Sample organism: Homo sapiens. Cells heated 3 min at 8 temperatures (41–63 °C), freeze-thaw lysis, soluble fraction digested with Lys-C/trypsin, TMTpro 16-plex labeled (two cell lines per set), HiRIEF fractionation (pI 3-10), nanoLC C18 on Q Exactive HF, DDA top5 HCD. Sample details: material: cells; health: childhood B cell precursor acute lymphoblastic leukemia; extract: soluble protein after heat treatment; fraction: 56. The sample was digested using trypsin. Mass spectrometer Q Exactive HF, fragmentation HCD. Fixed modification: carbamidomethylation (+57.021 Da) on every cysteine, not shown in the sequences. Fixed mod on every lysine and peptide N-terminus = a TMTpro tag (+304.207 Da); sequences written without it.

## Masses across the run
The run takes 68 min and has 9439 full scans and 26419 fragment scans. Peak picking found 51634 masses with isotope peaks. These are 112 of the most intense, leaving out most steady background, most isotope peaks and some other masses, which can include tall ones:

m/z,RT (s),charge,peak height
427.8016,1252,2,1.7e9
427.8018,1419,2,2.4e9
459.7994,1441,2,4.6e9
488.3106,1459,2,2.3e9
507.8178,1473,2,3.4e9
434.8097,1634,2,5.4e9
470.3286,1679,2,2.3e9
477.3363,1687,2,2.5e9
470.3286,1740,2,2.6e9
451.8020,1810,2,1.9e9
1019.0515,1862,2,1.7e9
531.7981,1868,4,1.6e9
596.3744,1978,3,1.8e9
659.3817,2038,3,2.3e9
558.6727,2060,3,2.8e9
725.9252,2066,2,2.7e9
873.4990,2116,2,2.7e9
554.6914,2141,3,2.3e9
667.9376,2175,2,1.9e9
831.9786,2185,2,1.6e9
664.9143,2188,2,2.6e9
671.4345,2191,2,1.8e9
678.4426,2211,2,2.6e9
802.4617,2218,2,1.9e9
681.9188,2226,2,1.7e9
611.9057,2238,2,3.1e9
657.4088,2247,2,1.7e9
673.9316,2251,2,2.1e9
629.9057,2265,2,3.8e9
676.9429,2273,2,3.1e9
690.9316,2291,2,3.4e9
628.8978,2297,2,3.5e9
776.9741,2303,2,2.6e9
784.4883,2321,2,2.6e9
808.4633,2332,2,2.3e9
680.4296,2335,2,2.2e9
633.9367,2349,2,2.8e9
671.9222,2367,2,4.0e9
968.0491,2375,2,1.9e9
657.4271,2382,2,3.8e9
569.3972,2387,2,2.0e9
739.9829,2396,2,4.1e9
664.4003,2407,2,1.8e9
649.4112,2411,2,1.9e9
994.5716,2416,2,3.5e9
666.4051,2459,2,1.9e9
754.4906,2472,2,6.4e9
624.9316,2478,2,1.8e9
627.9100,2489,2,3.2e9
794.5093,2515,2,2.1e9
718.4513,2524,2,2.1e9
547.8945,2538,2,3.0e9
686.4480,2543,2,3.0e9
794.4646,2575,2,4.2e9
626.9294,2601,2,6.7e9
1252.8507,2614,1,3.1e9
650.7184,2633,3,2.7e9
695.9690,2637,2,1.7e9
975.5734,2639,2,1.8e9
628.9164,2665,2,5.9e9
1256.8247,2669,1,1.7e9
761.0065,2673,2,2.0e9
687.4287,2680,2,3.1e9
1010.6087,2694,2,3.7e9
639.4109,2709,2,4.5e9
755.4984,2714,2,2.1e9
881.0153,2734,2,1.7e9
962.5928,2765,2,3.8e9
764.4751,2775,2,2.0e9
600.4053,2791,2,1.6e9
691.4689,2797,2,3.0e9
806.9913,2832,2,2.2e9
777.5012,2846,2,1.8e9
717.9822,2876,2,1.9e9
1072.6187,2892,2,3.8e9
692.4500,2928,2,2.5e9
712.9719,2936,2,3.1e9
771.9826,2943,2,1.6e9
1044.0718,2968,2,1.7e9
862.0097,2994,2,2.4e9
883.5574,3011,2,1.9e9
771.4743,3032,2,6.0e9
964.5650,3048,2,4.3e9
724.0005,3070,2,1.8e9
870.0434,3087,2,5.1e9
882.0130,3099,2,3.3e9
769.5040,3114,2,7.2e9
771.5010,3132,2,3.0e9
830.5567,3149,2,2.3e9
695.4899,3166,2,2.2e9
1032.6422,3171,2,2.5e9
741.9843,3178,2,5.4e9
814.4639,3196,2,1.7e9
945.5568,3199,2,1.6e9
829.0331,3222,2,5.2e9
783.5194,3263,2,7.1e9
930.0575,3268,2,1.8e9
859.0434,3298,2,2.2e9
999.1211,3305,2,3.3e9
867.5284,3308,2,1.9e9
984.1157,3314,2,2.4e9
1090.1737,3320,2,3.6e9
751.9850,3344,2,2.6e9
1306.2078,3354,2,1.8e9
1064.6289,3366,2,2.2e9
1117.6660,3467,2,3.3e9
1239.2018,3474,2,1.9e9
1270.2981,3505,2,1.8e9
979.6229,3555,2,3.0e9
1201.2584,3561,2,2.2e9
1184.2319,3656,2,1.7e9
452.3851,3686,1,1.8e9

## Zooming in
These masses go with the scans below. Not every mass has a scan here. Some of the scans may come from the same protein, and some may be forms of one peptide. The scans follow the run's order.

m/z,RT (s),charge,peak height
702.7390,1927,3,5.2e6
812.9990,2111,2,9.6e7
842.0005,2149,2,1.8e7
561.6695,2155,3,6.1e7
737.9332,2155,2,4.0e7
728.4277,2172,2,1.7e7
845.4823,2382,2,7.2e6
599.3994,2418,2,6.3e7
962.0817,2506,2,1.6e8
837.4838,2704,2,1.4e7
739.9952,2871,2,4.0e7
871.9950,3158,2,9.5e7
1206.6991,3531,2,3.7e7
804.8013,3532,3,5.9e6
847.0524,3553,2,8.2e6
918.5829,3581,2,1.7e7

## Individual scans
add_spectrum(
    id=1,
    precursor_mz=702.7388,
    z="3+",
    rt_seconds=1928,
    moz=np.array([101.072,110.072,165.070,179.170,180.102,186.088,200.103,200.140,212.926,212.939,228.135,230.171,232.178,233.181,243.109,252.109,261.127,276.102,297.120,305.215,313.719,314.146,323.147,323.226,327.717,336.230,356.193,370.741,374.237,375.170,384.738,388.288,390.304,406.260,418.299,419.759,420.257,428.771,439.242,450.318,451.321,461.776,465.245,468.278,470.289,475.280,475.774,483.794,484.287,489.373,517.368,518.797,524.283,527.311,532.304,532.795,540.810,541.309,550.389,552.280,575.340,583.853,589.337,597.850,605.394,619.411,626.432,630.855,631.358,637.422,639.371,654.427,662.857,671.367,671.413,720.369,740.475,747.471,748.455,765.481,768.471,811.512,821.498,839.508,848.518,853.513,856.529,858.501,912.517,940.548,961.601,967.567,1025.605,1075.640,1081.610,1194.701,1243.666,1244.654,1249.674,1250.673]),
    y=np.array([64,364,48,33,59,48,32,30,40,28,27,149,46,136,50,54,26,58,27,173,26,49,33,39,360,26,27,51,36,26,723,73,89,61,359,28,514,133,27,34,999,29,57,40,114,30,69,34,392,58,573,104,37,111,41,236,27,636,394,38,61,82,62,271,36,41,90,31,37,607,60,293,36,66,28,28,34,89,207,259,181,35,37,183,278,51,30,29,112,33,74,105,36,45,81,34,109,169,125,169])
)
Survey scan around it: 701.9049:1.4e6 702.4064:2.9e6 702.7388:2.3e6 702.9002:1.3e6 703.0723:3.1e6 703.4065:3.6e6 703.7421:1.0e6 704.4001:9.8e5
First choice: LVHNAQNLM[Oxidation]QSVK (prob. 0.99)
Matched peaks:
* 451.32 = y1
* 550.39 = y2
* 637.42 = y3
* 765.48 = y4
* 912.52 = y5
* 1025.61 = y6
* 418.30 = b1
* 517.37 = b2
* 654.43 = b3
* 327.72 = b3++
* 768.47 = b4
* 384.74 = b4++
* 839.51 = b5
* 420.26 = b5++
* 967.57 = b6
* 484.29 = b6++
* 1081.61 = b7
* 541.31 = b7++
* 1194.70 = b8
* 597.85 = b8++
* 671.37 = b9++
* 619.41 = y3-H2O
* 747.47 = y4-H2O
* 748.46 = y4-NH3
* 374.24 = y4-H2O++
* 848.52 = y5-CH4SO
* 961.60 = y6-CH4SO
* 1075.64 = y7-CH4SO
* 1250.67 = y8-NH3
* 821.50 = b5-H2O
* 475.28 = b6-H2O++
* 475.77 = b6-NH3++
* 532.30 = b7-H2O++
* 532.80 = b7-NH3++
* 589.34 = b8-NH3++
* 662.86 = b9-NH3++
* 390.30 = a1
* 489.37 = a2
* 626.43 = a3
* 740.48 = a4
* 811.51 = a5
* 186.09 = int NA
* 200.10 = int AQ
* 200.14 = int NL-CO
* 228.14 = int NL
* 243.11 = int QN
* 252.11 = int HN
* 261.13 = int LM[Oxidation]
* 276.10 = int M[Oxidation]Q
* 314.15 = int NAQ
* 323.15 = int HNA
* 356.19 = int QNL
* 375.17 = int NLM[Oxidation]
* 101.07 = imm Q
* 110.07 = imm H
* 305.22 = whole tag

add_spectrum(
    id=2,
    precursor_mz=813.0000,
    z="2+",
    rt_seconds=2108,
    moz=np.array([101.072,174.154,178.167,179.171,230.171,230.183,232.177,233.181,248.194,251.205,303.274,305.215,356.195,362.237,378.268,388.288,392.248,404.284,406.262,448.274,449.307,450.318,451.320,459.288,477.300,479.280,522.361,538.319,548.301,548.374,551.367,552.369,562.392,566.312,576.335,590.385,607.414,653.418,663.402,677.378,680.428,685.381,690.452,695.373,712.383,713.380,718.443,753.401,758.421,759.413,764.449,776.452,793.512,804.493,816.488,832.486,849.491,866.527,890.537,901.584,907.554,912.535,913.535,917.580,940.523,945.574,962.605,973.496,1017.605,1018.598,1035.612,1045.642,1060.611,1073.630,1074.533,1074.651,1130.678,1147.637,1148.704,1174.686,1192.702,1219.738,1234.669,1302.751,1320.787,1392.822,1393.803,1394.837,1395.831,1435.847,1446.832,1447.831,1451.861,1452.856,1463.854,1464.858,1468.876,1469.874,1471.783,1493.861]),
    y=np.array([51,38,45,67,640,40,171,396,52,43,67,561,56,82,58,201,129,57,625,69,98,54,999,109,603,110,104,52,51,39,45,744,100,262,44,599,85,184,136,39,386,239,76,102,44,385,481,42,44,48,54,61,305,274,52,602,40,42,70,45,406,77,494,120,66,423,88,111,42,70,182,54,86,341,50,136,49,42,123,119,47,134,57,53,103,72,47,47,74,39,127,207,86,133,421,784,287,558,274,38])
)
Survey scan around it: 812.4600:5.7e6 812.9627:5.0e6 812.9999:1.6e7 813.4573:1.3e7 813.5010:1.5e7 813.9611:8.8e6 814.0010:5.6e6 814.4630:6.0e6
First choice: TALQNLQTK (prob. 0.99)
Matched peaks:
* 451.32 = y1
* 552.37 = y2
* 680.43 = y3
* 793.51 = y4
* 907.55 = y5
* 1035.61 = y6
* 1148.70 = y7
* 1219.74 = y8
* 406.26 = b1
* 477.30 = b2
* 590.39 = b3
* 718.44 = b4
* 832.49 = b5
* 945.57 = b6
* 1073.63 = b7
* 1174.69 = b8
* 663.40 = y3-NH3
* 890.54 = y5-NH3
* 1017.61 = y6-H2O
* 1130.68 = y7-H2O
* 459.29 = b2-H2O
* 378.27 = a1
* 449.31 = a2
* 562.39 = a3
* 690.45 = a4
* 917.58 = a6
* 1045.64 = a7
* 804.49 = parent-NH3++
* 356.20 = int LQN
* 101.07 = imm Q
* 305.22 = whole tag

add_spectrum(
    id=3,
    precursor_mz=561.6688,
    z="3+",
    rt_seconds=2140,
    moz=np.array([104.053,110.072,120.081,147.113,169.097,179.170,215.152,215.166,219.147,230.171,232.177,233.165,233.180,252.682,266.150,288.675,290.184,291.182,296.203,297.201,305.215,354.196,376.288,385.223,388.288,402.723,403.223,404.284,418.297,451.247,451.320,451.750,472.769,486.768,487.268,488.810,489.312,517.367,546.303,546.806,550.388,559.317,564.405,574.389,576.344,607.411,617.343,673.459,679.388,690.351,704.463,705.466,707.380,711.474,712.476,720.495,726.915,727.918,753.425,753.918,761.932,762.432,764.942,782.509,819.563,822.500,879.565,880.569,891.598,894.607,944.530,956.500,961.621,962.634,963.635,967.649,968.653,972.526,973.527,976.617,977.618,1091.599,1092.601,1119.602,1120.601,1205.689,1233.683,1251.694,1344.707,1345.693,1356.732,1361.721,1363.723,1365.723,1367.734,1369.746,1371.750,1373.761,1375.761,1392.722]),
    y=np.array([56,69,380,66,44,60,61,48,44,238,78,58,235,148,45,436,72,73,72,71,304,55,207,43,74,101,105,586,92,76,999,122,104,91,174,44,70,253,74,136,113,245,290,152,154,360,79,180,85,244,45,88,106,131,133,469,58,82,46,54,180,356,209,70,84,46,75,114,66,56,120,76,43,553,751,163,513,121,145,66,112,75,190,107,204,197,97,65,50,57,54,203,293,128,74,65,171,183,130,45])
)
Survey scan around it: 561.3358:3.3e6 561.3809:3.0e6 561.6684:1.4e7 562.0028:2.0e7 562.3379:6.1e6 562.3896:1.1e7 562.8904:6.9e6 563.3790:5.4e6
First choice: RDMPPAFIK (prob. 0.99)
Matched peaks:
* 451.32 = y1
* 564.41 = y2
* 711.47 = y3
* 782.51 = y4
* 879.57 = y5
* 976.62 = y6
* 488.81 = y6++
* 576.34 = b2
* 288.68 = b2++
* 707.38 = b3
* 354.20 = b3++
* 402.72 = b4++
* 451.25 = b5++
* 972.53 = b6
* 486.77 = b6++
* 1119.60 = b7
* 559.32 = b2-NH3
* 690.35 = b3-NH3
* 679.39 = a3
* 944.53 = a6
* 1091.60 = a7
* 266.15 = int PPA
* 104.05 = imm M
* 120.08 = imm F
* 305.22 = whole tag
* 973.53 = b6 13C

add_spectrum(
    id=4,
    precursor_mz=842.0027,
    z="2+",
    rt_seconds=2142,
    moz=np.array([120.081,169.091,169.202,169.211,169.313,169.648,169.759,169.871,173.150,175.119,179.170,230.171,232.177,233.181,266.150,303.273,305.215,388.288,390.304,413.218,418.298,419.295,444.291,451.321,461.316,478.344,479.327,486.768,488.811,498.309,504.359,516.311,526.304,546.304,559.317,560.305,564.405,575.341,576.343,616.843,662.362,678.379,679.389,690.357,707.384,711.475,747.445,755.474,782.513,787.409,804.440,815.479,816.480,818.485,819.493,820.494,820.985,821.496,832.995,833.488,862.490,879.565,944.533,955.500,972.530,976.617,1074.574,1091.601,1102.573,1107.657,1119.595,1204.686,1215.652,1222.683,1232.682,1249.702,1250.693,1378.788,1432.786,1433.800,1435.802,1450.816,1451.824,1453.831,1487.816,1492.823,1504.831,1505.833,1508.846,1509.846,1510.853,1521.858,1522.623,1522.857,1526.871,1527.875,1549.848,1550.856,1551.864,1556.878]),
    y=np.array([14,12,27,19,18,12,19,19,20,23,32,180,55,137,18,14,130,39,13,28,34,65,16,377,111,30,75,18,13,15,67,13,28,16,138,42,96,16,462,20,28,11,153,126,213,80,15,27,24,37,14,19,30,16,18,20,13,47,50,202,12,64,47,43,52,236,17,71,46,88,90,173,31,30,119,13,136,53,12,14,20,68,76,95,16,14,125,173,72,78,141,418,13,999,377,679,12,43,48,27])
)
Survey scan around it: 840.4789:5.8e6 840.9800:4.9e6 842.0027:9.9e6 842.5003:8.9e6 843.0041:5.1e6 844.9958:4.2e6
Same neutral mass as scan 3, at another charge and at about the same time. Recurring here: scan 3's b7, y1, y2, y3, y4, y5, y6 and y6++.
First choice: RDMPPAFIK (prob. 0.99)
Matched peaks:
* 451.32 = y1
* 564.41 = y2
* 711.48 = y3
* 782.51 = y4
* 879.57 = y5
* 976.62 = y6
* 488.81 = y6++
* 1107.66 = y7
* 1222.68 = y8
* 461.32 = b1
* 576.34 = b2
* 707.38 = b3
* 804.44 = b4
* 972.53 = b6
* 486.77 = b6++
* 1119.60 = b7
* 560.31 = b7++
* 1232.68 = b8
* 616.84 = b8++
* 559.32 = b2-NH3
* 690.36 = b3-NH3
* 787.41 = b4-NH3
* 955.50 = b6-NH3
* 1102.57 = b7-NH3
* 1215.65 = b8-NH3
* 679.39 = a3
* 944.53 = a6
* 1091.60 = a7
* 1204.69 = a8
* 833.00 = parent-H2O++
* 833.49 = parent-NH3++
* 266.15 = int PPA
* 413.22 = int PPAF
* 526.30 = int PPAFI
* 120.08 = imm F
* 305.22 = whole tag

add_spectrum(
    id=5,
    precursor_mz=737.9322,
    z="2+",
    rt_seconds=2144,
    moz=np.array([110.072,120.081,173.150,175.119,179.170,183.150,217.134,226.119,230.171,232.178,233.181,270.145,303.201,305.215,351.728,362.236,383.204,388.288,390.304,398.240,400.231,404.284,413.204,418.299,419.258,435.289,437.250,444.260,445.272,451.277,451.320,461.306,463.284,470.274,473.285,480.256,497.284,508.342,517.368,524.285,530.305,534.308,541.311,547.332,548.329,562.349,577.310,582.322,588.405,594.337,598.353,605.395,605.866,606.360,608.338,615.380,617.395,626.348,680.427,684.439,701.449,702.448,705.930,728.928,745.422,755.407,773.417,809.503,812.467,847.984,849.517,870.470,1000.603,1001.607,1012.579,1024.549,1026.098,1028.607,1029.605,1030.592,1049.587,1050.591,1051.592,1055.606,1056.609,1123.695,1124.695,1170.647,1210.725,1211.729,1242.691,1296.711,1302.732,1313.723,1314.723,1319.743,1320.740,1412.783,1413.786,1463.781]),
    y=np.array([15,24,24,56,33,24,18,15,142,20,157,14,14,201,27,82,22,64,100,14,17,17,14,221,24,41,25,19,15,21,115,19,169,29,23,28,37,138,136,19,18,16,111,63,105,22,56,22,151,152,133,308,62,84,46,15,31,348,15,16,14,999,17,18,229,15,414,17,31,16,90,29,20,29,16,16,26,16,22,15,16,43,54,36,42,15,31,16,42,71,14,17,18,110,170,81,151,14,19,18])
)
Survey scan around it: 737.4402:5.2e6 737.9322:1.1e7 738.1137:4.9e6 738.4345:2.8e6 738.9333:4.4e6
First choice: GTYFPPGK (prob. 0.99)
Matched peaks:
* 451.32 = y1
* 508.34 = y2
* 605.40 = y3
* 702.45 = y4
* 351.73 = y4++
* 849.52 = y5
* 1012.58 = y6
* 362.24 = b1
* 463.28 = b2
* 626.35 = b3
* 773.42 = b4
* 870.47 = b5
* 1024.55 = b7
* 684.44 = y4-H2O
* 445.27 = b2-H2O
* 608.34 = b3-H2O
* 755.41 = b4-H2O
* 435.29 = a2
* 598.35 = a3
* 745.42 = a4
* 728.93 = parent-H2O++
* 120.08 = imm F
* 305.22 = whole tag

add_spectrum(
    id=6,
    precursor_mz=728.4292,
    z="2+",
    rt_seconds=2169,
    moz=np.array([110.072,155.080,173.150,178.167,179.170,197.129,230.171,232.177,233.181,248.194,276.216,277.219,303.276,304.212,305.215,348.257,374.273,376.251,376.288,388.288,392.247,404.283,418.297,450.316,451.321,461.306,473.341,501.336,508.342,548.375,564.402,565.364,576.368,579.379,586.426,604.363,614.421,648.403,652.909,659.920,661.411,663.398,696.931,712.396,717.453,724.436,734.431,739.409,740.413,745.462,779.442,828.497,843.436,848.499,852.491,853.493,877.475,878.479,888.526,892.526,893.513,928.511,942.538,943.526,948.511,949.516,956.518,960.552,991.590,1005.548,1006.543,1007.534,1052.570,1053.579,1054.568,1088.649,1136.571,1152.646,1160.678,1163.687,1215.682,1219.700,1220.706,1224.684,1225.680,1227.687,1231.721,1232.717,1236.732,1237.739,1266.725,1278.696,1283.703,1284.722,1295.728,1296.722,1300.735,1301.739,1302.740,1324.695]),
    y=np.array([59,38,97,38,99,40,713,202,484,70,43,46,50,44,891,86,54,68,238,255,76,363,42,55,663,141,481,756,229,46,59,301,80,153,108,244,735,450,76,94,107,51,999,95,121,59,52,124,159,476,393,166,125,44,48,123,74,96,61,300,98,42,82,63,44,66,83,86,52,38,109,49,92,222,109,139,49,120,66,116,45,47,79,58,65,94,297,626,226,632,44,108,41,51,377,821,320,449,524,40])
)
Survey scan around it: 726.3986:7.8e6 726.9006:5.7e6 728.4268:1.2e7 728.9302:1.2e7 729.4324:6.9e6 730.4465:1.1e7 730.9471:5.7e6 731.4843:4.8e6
First choice: VGE[Methyl]LCAGK (prob. 0.40); other (prob. 0.60)
Matched peaks:
* 451.32 = y1
* 508.34 = y2
* 579.38 = y3
* 739.41 = y4
* 852.49 = y5
* 1052.57 = y7
* 404.28 = b1
* 461.31 = b2
* 604.36 = b3
* 717.45 = b4
* 877.48 = b5
* 948.51 = b6
* 1005.55 = b7
* 376.29 = a1
* 576.37 = a3
* 305.22 = whole tag

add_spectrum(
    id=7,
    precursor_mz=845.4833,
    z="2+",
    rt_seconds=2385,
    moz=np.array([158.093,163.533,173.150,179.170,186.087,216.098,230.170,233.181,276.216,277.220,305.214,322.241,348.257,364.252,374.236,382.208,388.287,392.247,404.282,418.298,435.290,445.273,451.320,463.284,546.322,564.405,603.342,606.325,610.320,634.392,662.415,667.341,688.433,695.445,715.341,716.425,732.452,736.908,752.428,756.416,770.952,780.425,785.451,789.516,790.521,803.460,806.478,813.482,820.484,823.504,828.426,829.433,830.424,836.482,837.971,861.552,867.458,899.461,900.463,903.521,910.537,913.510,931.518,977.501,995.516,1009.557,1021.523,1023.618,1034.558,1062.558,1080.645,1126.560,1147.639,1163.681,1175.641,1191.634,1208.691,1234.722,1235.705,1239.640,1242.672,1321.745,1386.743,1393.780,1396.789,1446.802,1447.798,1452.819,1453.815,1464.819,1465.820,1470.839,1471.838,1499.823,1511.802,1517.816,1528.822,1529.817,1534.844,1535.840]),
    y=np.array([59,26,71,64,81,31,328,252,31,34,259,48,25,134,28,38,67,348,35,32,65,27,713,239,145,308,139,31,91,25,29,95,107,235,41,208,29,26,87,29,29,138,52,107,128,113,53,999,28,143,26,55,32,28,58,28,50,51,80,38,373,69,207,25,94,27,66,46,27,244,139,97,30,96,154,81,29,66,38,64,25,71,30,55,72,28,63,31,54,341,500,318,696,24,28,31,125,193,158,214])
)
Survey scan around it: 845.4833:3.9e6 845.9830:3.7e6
First choice: SAM[Oxidation]GISQMLK (prob. 0.99)
Matched peaks:
* 451.32 = y1
* 564.41 = y2
* 695.45 = y3
* 823.50 = y4
* 910.54 = y5
* 1023.62 = y6
* 1080.65 = y7
* 392.25 = b1
* 463.28 = b2
* 610.32 = b3
* 667.34 = b4
* 780.43 = b5
* 867.46 = b6
* 995.52 = b7
* 1126.56 = b8
* 1239.64 = b9
* 806.48 = y4-NH3
* 1163.68 = y8-CH4SO
* 1234.72 = y9-CH4SO
* 445.27 = b2-H2O
* 546.32 = b3-CH4SO
* 603.34 = b4-CH4SO
* 716.43 = b5-CH4SO
* 803.46 = b6-CH4SO
* 931.52 = b7-CH4SO
* 977.50 = b7-H2O
* 1062.56 = b8-CH4SO
* 1175.64 = b9-CH4SO
* 364.25 = a1
* 435.29 = a2
* 752.43 = a5
* 813.48 = parent-CH4SO++
* 836.48 = parent-H2O++
* 305.21 = whole tag

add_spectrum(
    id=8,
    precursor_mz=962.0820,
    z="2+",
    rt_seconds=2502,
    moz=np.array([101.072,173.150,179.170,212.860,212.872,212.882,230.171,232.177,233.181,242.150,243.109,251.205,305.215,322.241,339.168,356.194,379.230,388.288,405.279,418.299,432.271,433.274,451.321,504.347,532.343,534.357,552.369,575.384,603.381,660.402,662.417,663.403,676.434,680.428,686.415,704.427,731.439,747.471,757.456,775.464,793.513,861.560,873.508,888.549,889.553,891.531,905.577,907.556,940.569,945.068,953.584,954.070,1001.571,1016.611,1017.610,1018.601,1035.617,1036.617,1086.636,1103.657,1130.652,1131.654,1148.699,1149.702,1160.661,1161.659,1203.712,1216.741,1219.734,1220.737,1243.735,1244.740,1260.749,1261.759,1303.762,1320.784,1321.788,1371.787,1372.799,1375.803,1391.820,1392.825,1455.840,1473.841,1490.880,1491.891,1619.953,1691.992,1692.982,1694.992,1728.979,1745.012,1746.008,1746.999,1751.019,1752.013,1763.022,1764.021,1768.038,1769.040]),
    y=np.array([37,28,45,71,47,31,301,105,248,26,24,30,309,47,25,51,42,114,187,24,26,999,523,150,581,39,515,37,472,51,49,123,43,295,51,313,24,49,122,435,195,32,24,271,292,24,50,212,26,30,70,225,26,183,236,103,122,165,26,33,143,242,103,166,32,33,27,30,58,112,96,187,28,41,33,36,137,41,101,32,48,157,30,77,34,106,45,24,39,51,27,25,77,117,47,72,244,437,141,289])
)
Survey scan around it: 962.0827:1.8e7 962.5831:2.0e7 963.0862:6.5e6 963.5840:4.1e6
Compared with scan 2, the neutral mass is about 298.16 Da heavier. The peaks in common include that scan's y1, y2, y3, y4, y5, y6, y7 and y8. Shifted by that mass: that scan's b1 to 704.43 (b4 here), b2 to 775.46 (b5 here), b3 to 888.55 (b6 here), b4 to 1016.61 (b7 here), b5 to 1130.65 (b8 here).
First choice: QVATALQNLQTK (prob. 0.99)
Matched peaks:
* 451.32 = y1
* 552.37 = y2
* 680.43 = y3
* 793.51 = y4
* 907.56 = y5
* 1035.62 = y6
* 1148.70 = y7
* 1219.73 = y8
* 1320.78 = y9
* 1391.82 = y10
* 1490.88 = y11
* 433.27 = b1
* 532.34 = b2
* 603.38 = b3
* 704.43 = b4
* 775.46 = b5
* 888.55 = b6
* 1016.61 = b7
* 1130.65 = b8
* 1243.74 = b9
* 1371.79 = b10
* 534.36 = y2-H2O
* 662.42 = y3-H2O
* 663.40 = y3-NH3
* 889.55 = y5-H2O
* 1017.61 = y6-H2O
* 1303.76 = y9-NH3
* 686.42 = b4-H2O
* 757.46 = b5-H2O
* 405.28 = a1
* 504.35 = a2
* 575.38 = a3
* 676.43 = a4
* 747.47 = a5
* 242.15 = int LQ
* 243.11 = int QN
* 356.19 = int LQN
* 101.07 = imm Q
* 305.22 = whole tag

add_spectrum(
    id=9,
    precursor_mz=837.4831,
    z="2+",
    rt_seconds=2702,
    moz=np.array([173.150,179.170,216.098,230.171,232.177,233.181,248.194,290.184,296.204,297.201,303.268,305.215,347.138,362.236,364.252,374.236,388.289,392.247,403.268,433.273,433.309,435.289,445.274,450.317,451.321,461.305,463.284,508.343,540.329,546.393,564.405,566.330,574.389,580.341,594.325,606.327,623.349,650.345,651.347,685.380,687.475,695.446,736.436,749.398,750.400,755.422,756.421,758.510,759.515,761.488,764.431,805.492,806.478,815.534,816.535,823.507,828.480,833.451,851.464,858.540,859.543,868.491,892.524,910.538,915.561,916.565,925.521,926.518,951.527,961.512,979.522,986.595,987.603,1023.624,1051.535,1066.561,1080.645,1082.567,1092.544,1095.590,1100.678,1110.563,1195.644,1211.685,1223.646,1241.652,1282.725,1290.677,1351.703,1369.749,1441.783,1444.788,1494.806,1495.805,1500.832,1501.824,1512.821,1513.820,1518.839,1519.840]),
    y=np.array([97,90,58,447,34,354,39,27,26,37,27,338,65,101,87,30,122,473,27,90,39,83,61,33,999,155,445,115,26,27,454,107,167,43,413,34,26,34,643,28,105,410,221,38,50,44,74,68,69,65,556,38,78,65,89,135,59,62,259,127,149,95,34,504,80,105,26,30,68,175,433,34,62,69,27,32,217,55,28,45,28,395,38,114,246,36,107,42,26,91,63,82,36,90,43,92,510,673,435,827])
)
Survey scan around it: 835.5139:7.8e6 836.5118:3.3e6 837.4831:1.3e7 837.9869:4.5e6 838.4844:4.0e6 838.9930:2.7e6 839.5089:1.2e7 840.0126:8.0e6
Against scan 7, the neutral mass is about 16.00 Da lighter. Shared peaks include scan 7's b2, y1, y2, y3, y4, y5, y6 and y7. Moved by the same mass: that scan's b3 to 594.33, b4 to 651.35, b5 to 764.43, b6 to 851.46, b7 to 979.52.
First choice: SAMGISQMLK (prob. 0.99)
Matched peaks:
* 451.32 = y1
* 564.41 = y2
* 695.45 = y3
* 823.51 = y4
* 910.54 = y5
* 1023.62 = y6
* 1080.65 = y7
* 1211.69 = y8
* 1282.73 = y9
* 392.25 = b1
* 463.28 = b2
* 594.33 = b3
* 651.35 = b4
* 764.43 = b5
* 851.46 = b6
* 979.52 = b7
* 1110.56 = b8
* 1223.65 = b9
* 433.31 = y1-H2O
* 546.39 = y2-H2O
* 805.49 = y4-H2O
* 806.48 = y4-NH3
* 892.52 = y5-H2O
* 445.27 = b2-H2O
* 833.45 = b6-H2O
* 961.51 = b7-H2O
* 1092.54 = b8-H2O
* 364.25 = a1
* 435.29 = a2
* 566.33 = a3
* 623.35 = a4
* 736.44 = a5
* 951.53 = a7
* 1082.57 = a8
* 828.48 = parent-H2O++
* 216.10 = int SQ
* 347.14 = int SQM
* 305.22 = whole tag

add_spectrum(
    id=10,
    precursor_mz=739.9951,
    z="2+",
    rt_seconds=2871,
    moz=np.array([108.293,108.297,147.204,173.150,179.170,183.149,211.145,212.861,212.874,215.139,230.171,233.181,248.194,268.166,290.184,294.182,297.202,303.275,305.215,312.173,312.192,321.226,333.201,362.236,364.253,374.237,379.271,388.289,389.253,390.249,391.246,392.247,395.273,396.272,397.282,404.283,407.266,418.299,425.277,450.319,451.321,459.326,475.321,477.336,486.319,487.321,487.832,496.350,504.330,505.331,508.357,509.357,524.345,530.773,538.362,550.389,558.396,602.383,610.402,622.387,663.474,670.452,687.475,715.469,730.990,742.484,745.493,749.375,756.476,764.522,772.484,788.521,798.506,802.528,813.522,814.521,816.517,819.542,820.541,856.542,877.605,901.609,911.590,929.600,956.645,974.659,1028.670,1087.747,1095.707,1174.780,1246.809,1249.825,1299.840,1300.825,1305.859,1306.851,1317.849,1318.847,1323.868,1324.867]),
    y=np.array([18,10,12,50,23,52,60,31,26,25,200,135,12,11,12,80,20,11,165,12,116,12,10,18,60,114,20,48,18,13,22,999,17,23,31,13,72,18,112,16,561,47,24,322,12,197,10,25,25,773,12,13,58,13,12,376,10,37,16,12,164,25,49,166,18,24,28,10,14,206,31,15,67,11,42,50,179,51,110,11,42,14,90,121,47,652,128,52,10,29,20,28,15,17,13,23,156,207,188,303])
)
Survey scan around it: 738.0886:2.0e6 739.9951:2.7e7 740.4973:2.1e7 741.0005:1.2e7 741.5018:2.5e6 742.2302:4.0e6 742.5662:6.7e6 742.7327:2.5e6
First choice: SIPLTIVK (prob. 0.99)
Matched peaks:
* 451.32 = y1
* 550.39 = y2
* 663.47 = y3
* 764.52 = y4
* 877.61 = y5
* 974.66 = y6
* 487.83 = y6++
* 1087.75 = y7
* 392.25 = b1
* 505.33 = b2
* 602.38 = b3
* 715.47 = b4
* 816.52 = b5
* 929.60 = b6
* 1028.67 = b7
* 956.65 = y6-H2O
* 487.32 = b2-H2O
* 798.51 = b5-H2O
* 911.59 = b6-H2O
* 364.25 = a1
* 477.34 = a2
* 687.48 = a4
* 788.52 = a5
* 901.61 = a6
* 730.99 = parent-H2O++
* 183.15 = int IP-CO
* 211.15 = int IP
* 215.14 = int LT
* 294.18 = int PLT-H2O
* 312.19 = int PLT
* 425.28 = int IPLT
* 524.35 = int PLTIV
* 305.22 = whole tag

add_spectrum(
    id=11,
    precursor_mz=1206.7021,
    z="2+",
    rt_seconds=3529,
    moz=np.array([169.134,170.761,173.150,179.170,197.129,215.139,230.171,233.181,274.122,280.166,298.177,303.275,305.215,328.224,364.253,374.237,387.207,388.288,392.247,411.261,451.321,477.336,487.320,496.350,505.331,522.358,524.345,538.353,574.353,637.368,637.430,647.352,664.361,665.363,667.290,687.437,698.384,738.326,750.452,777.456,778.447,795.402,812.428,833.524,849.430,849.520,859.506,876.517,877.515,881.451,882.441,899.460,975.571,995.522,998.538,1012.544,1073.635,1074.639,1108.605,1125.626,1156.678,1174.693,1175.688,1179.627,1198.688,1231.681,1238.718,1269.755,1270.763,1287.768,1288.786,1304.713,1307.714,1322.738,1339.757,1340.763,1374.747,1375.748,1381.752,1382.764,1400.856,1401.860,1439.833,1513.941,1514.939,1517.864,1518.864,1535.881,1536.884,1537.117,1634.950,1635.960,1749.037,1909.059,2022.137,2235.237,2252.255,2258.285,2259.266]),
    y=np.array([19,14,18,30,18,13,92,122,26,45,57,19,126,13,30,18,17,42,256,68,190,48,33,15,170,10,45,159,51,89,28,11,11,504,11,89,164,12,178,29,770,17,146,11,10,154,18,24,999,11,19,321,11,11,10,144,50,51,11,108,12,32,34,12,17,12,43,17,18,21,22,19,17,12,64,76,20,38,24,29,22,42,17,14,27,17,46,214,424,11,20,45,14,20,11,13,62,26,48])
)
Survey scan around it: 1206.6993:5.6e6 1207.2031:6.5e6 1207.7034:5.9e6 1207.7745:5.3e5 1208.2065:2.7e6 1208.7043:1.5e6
First choice: SLCLVPVTLLLSNCSK (prob. 0.99)
Matched peaks:
* 451.32 = y1
* 538.35 = y2
* 698.38 = y3
* 812.43 = y4
* 899.46 = y5
* 1012.54 = y6
* 1125.63 = y7
* 1238.72 = y8
* 1339.76 = y9
* 1535.88 = y11
* 1634.95 = y12
* 392.25 = b1
* 505.33 = b2
* 665.36 = b3
* 778.45 = b4
* 877.52 = b5
* 1073.64 = b7
* 1174.69 = b8
* 1287.77 = b9
* 1400.86 = b10
* 1513.94 = b11
* 795.40 = y4-NH3
* 881.45 = y5-H2O
* 882.44 = y5-NH3
* 995.52 = y6-NH3
* 1108.61 = y7-NH3
* 1322.74 = y9-NH3
* 1517.86 = y11-H2O
* 1518.86 = y11-NH3
* 487.32 = b2-H2O
* 647.35 = b3-H2O
* 859.51 = b5-H2O
* 1156.68 = b8-H2O
* 1269.76 = b9-H2O
* 364.25 = a1
* 477.34 = a2
* 637.37 = a3
* 750.45 = a4
* 849.52 = a5
* 169.13 = int VP-CO
* 197.13 = int VP
* 215.14 = int TL
* 274.12 = int LC
* 280.17 = int PVT-H2O
* 298.18 = int PVT
* 328.22 = int TLL
* 387.21 = int LCL
* 411.26 = int PVTL
* 524.35 = int PVTLL
* 637.43 = int PVTLLL
* 305.22 = whole tag
* 1074.64 = b7 13C
* 1175.69 = b8 13C
* 1270.76 = b9-H2O 13C
* 1340.76 = y9 13C

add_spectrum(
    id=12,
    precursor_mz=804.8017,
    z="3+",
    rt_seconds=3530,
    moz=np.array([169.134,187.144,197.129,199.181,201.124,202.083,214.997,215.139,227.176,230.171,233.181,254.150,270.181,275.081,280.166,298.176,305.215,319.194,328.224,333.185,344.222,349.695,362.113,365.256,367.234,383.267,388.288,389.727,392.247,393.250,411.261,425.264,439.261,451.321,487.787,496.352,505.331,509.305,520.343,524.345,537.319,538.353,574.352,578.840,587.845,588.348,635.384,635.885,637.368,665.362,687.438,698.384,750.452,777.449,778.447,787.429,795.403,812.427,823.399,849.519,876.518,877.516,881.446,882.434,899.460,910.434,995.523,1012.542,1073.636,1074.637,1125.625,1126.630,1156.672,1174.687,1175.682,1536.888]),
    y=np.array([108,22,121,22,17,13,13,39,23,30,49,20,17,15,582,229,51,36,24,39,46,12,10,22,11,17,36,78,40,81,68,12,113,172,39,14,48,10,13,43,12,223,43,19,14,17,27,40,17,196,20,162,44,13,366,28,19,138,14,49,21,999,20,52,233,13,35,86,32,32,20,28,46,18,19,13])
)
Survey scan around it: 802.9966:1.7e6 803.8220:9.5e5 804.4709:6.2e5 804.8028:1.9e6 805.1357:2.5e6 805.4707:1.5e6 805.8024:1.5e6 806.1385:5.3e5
The same neutral mass as scan 11, at another charge and at about the same time. Shared peaks include scan 11's b8, y1, y2, y3, y4, y5, y6 and y7.
First choice: SLCLVPVTLLLSNCSK (prob. 0.99)
Matched peaks:
* 451.32 = y1
* 538.35 = y2
* 698.38 = y3
* 349.70 = y3++
* 812.43 = y4
* 899.46 = y5
* 1012.54 = y6
* 1125.63 = y7
* 392.25 = b1
* 505.33 = b2
* 665.36 = b3
* 778.45 = b4
* 877.52 = b5
* 1073.64 = b7
* 1174.69 = b8
* 520.34 = y2-H2O
* 795.40 = y4-NH3
* 881.45 = y5-H2O
* 882.43 = y5-NH3
* 995.52 = y6-NH3
* 1156.67 = b8-H2O
* 637.37 = a3
* 750.45 = a4
* 849.52 = a5
* 169.13 = int VP-CO
* 187.14 = int TL-CO
* 197.13 = int VP
* 199.18 = int LL-CO
* 201.12 = int VT
* 202.08 = int SN
* 215.14 = int TL
* 227.18 = int LL
* 275.08 = int NC
* 280.17 = int PVT-H2O
* 298.18 = int PVT
* 328.22 = int TLL
* 362.11 = int SNC
* 411.26 = int PVTL
* 524.35 = int PVTLL
* 305.22 = whole tag
* 1074.64 = b7 13C
* 1175.68 = b8 13C

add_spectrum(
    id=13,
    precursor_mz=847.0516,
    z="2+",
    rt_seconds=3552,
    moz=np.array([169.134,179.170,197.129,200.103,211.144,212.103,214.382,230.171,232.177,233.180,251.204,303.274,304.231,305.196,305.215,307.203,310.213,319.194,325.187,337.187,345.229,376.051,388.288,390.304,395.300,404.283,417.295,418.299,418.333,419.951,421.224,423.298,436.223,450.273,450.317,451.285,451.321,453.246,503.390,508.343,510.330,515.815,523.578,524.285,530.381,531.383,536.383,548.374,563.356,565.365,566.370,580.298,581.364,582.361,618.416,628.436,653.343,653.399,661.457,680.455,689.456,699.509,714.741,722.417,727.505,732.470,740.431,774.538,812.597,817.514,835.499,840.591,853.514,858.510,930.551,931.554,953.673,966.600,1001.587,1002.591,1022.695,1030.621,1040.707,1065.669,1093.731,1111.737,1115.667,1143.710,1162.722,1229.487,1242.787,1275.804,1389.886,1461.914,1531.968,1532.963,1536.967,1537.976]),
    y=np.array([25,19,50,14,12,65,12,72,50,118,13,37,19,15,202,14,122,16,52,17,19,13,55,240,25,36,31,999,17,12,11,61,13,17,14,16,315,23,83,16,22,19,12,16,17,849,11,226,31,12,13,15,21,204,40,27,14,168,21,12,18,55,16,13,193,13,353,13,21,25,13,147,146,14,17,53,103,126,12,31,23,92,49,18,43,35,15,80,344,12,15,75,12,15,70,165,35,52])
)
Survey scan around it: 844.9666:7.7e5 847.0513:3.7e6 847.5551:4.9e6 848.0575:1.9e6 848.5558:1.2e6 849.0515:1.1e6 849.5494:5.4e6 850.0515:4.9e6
First choice: LLPVLISAMK (prob. 0.99)
Matched peaks:
* 451.32 = y1
* 582.36 = y2
* 653.40 = y3
* 740.43 = y4
* 853.51 = y5
* 966.60 = y6
* 1065.67 = y7
* 1162.72 = y8
* 1275.80 = y9
* 418.30 = b1
* 531.38 = b2
* 628.44 = b3
* 727.51 = b4
* 840.59 = b5
* 953.67 = b6
* 1040.71 = b7
* 1111.74 = b8
* 1242.79 = b9
* 722.42 = y4-H2O
* 835.50 = y5-H2O
* 1022.70 = b7-H2O
* 1093.73 = b8-H2O
* 390.30 = a1
* 503.39 = a2
* 699.51 = a4
* 812.60 = a5
* 169.13 = int PV-CO
* 197.13 = int PV
* 211.14 = int LP
* 310.21 = int LPV
* 423.30 = int LPVL
* 510.33 = int PVLIS
* 581.36 = int PVLISA
* 305.22 = whole tag

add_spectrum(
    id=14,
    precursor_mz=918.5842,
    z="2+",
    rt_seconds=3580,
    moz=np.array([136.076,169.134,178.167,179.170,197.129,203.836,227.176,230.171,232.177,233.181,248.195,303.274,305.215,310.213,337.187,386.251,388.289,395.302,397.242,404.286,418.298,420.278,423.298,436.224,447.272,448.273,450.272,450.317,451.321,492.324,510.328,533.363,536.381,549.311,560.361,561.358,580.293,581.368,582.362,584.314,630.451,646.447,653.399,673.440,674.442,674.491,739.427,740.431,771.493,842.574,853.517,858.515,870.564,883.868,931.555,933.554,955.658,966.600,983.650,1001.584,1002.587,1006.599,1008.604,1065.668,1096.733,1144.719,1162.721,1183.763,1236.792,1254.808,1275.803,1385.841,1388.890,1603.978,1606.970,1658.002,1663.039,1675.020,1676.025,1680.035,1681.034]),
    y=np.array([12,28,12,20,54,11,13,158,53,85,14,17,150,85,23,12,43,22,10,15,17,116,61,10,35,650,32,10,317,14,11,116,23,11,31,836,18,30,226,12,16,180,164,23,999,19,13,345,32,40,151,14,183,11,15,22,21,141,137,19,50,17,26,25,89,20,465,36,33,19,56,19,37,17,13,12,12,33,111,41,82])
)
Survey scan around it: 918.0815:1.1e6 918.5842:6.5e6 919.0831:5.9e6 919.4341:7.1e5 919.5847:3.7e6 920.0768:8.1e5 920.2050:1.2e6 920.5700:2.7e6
Relative to scan 13, this peptide measures about 143.07 Da heavier. Shared peaks include that scan's y2, y3, y4, y5, y6, y7, y8 and y9. Moved by the same mass: that scan's b1 to 561.36 (b2 here), b2 to 674.44 (b3 here), b3 to 771.49 (b4 here), b4 to 870.56 (b5 here), b5 to 983.65 (b6 here).
First choice: E[Methyl]LLPVLISAMK (prob. 0.90)
Matched peaks:
* 451.32 = y1
* 582.36 = y2
* 653.40 = y3
* 740.43 = y4
* 853.52 = y5
* 966.60 = y6
* 1065.67 = y7
* 1162.72 = y8
* 1275.80 = y9
* 1388.89 = y10
* 448.27 = b1
* 561.36 = b2
* 674.44 = b3
* 771.49 = b4
* 870.56 = b5
* 983.65 = b6
* 1096.73 = b7
* 1183.76 = b8
* 1254.81 = b9
* 1385.84 = b10
* 1144.72 = y8-H2O
* 1236.79 = b9-H2O
* 420.28 = a1
* 533.36 = a2
* 646.45 = a3
* 842.57 = a5
* 955.66 = a6
* 169.13 = int PV-CO
* 197.13 = int PV
* 227.18 = int LL
* 310.21 = int LPV
* 423.30 = int LLPV
* 510.33 = int PVLIS
* 581.37 = int PVLISA
* 305.22 = whole tag

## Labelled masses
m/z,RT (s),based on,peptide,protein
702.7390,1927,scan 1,LVHNAQNLM[Oxidation]QSVK,VCL
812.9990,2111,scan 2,TALQNLQTK,VCL
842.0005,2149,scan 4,RDMPPAFIK,VCL
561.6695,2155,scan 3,RDMPPAFIK,VCL
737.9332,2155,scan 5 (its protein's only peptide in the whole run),GTYFPPGK,DDX46 (rests on one peptide)
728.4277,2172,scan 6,VGE[Methyl]LCAGK (only a guess),"VCL, if the peptide is right"
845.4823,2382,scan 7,SAM[Oxidation]GISQMLK,RARS1
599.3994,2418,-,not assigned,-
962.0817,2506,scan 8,QVATALQNLQTK,VCL
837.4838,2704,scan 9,SAMGISQMLK,RARS1
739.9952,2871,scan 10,SIPLTIVK,RARS1
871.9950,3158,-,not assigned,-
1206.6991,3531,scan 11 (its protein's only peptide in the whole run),SLCLVPVTLLLSNCSK,TRAPPC8 (rests on one peptide)
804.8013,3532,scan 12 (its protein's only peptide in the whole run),SLCLVPVTLLLSNCSK,TRAPPC8 (rests on one peptide)
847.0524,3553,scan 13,LLPVLISAMK,VCL
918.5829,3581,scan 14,E[Methyl]LLPVLISAMK,VCL

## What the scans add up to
- Scans 1, 2, 3, 4, 8, 13 and 14: 6 peptides of Vinculin (VCL, P18206). These scans cover residues 72-80, 200-210, 465-476 and 1091-1103 of its 1134 residues. Scan 6 may belong here too.
- Scans 7, 9 and 10: 2 peptides of Arginine--tRNA ligase, cytoplasmic (RARS1, P54136). These scans cover residues 117-126 and 370-377 of its 660 residues.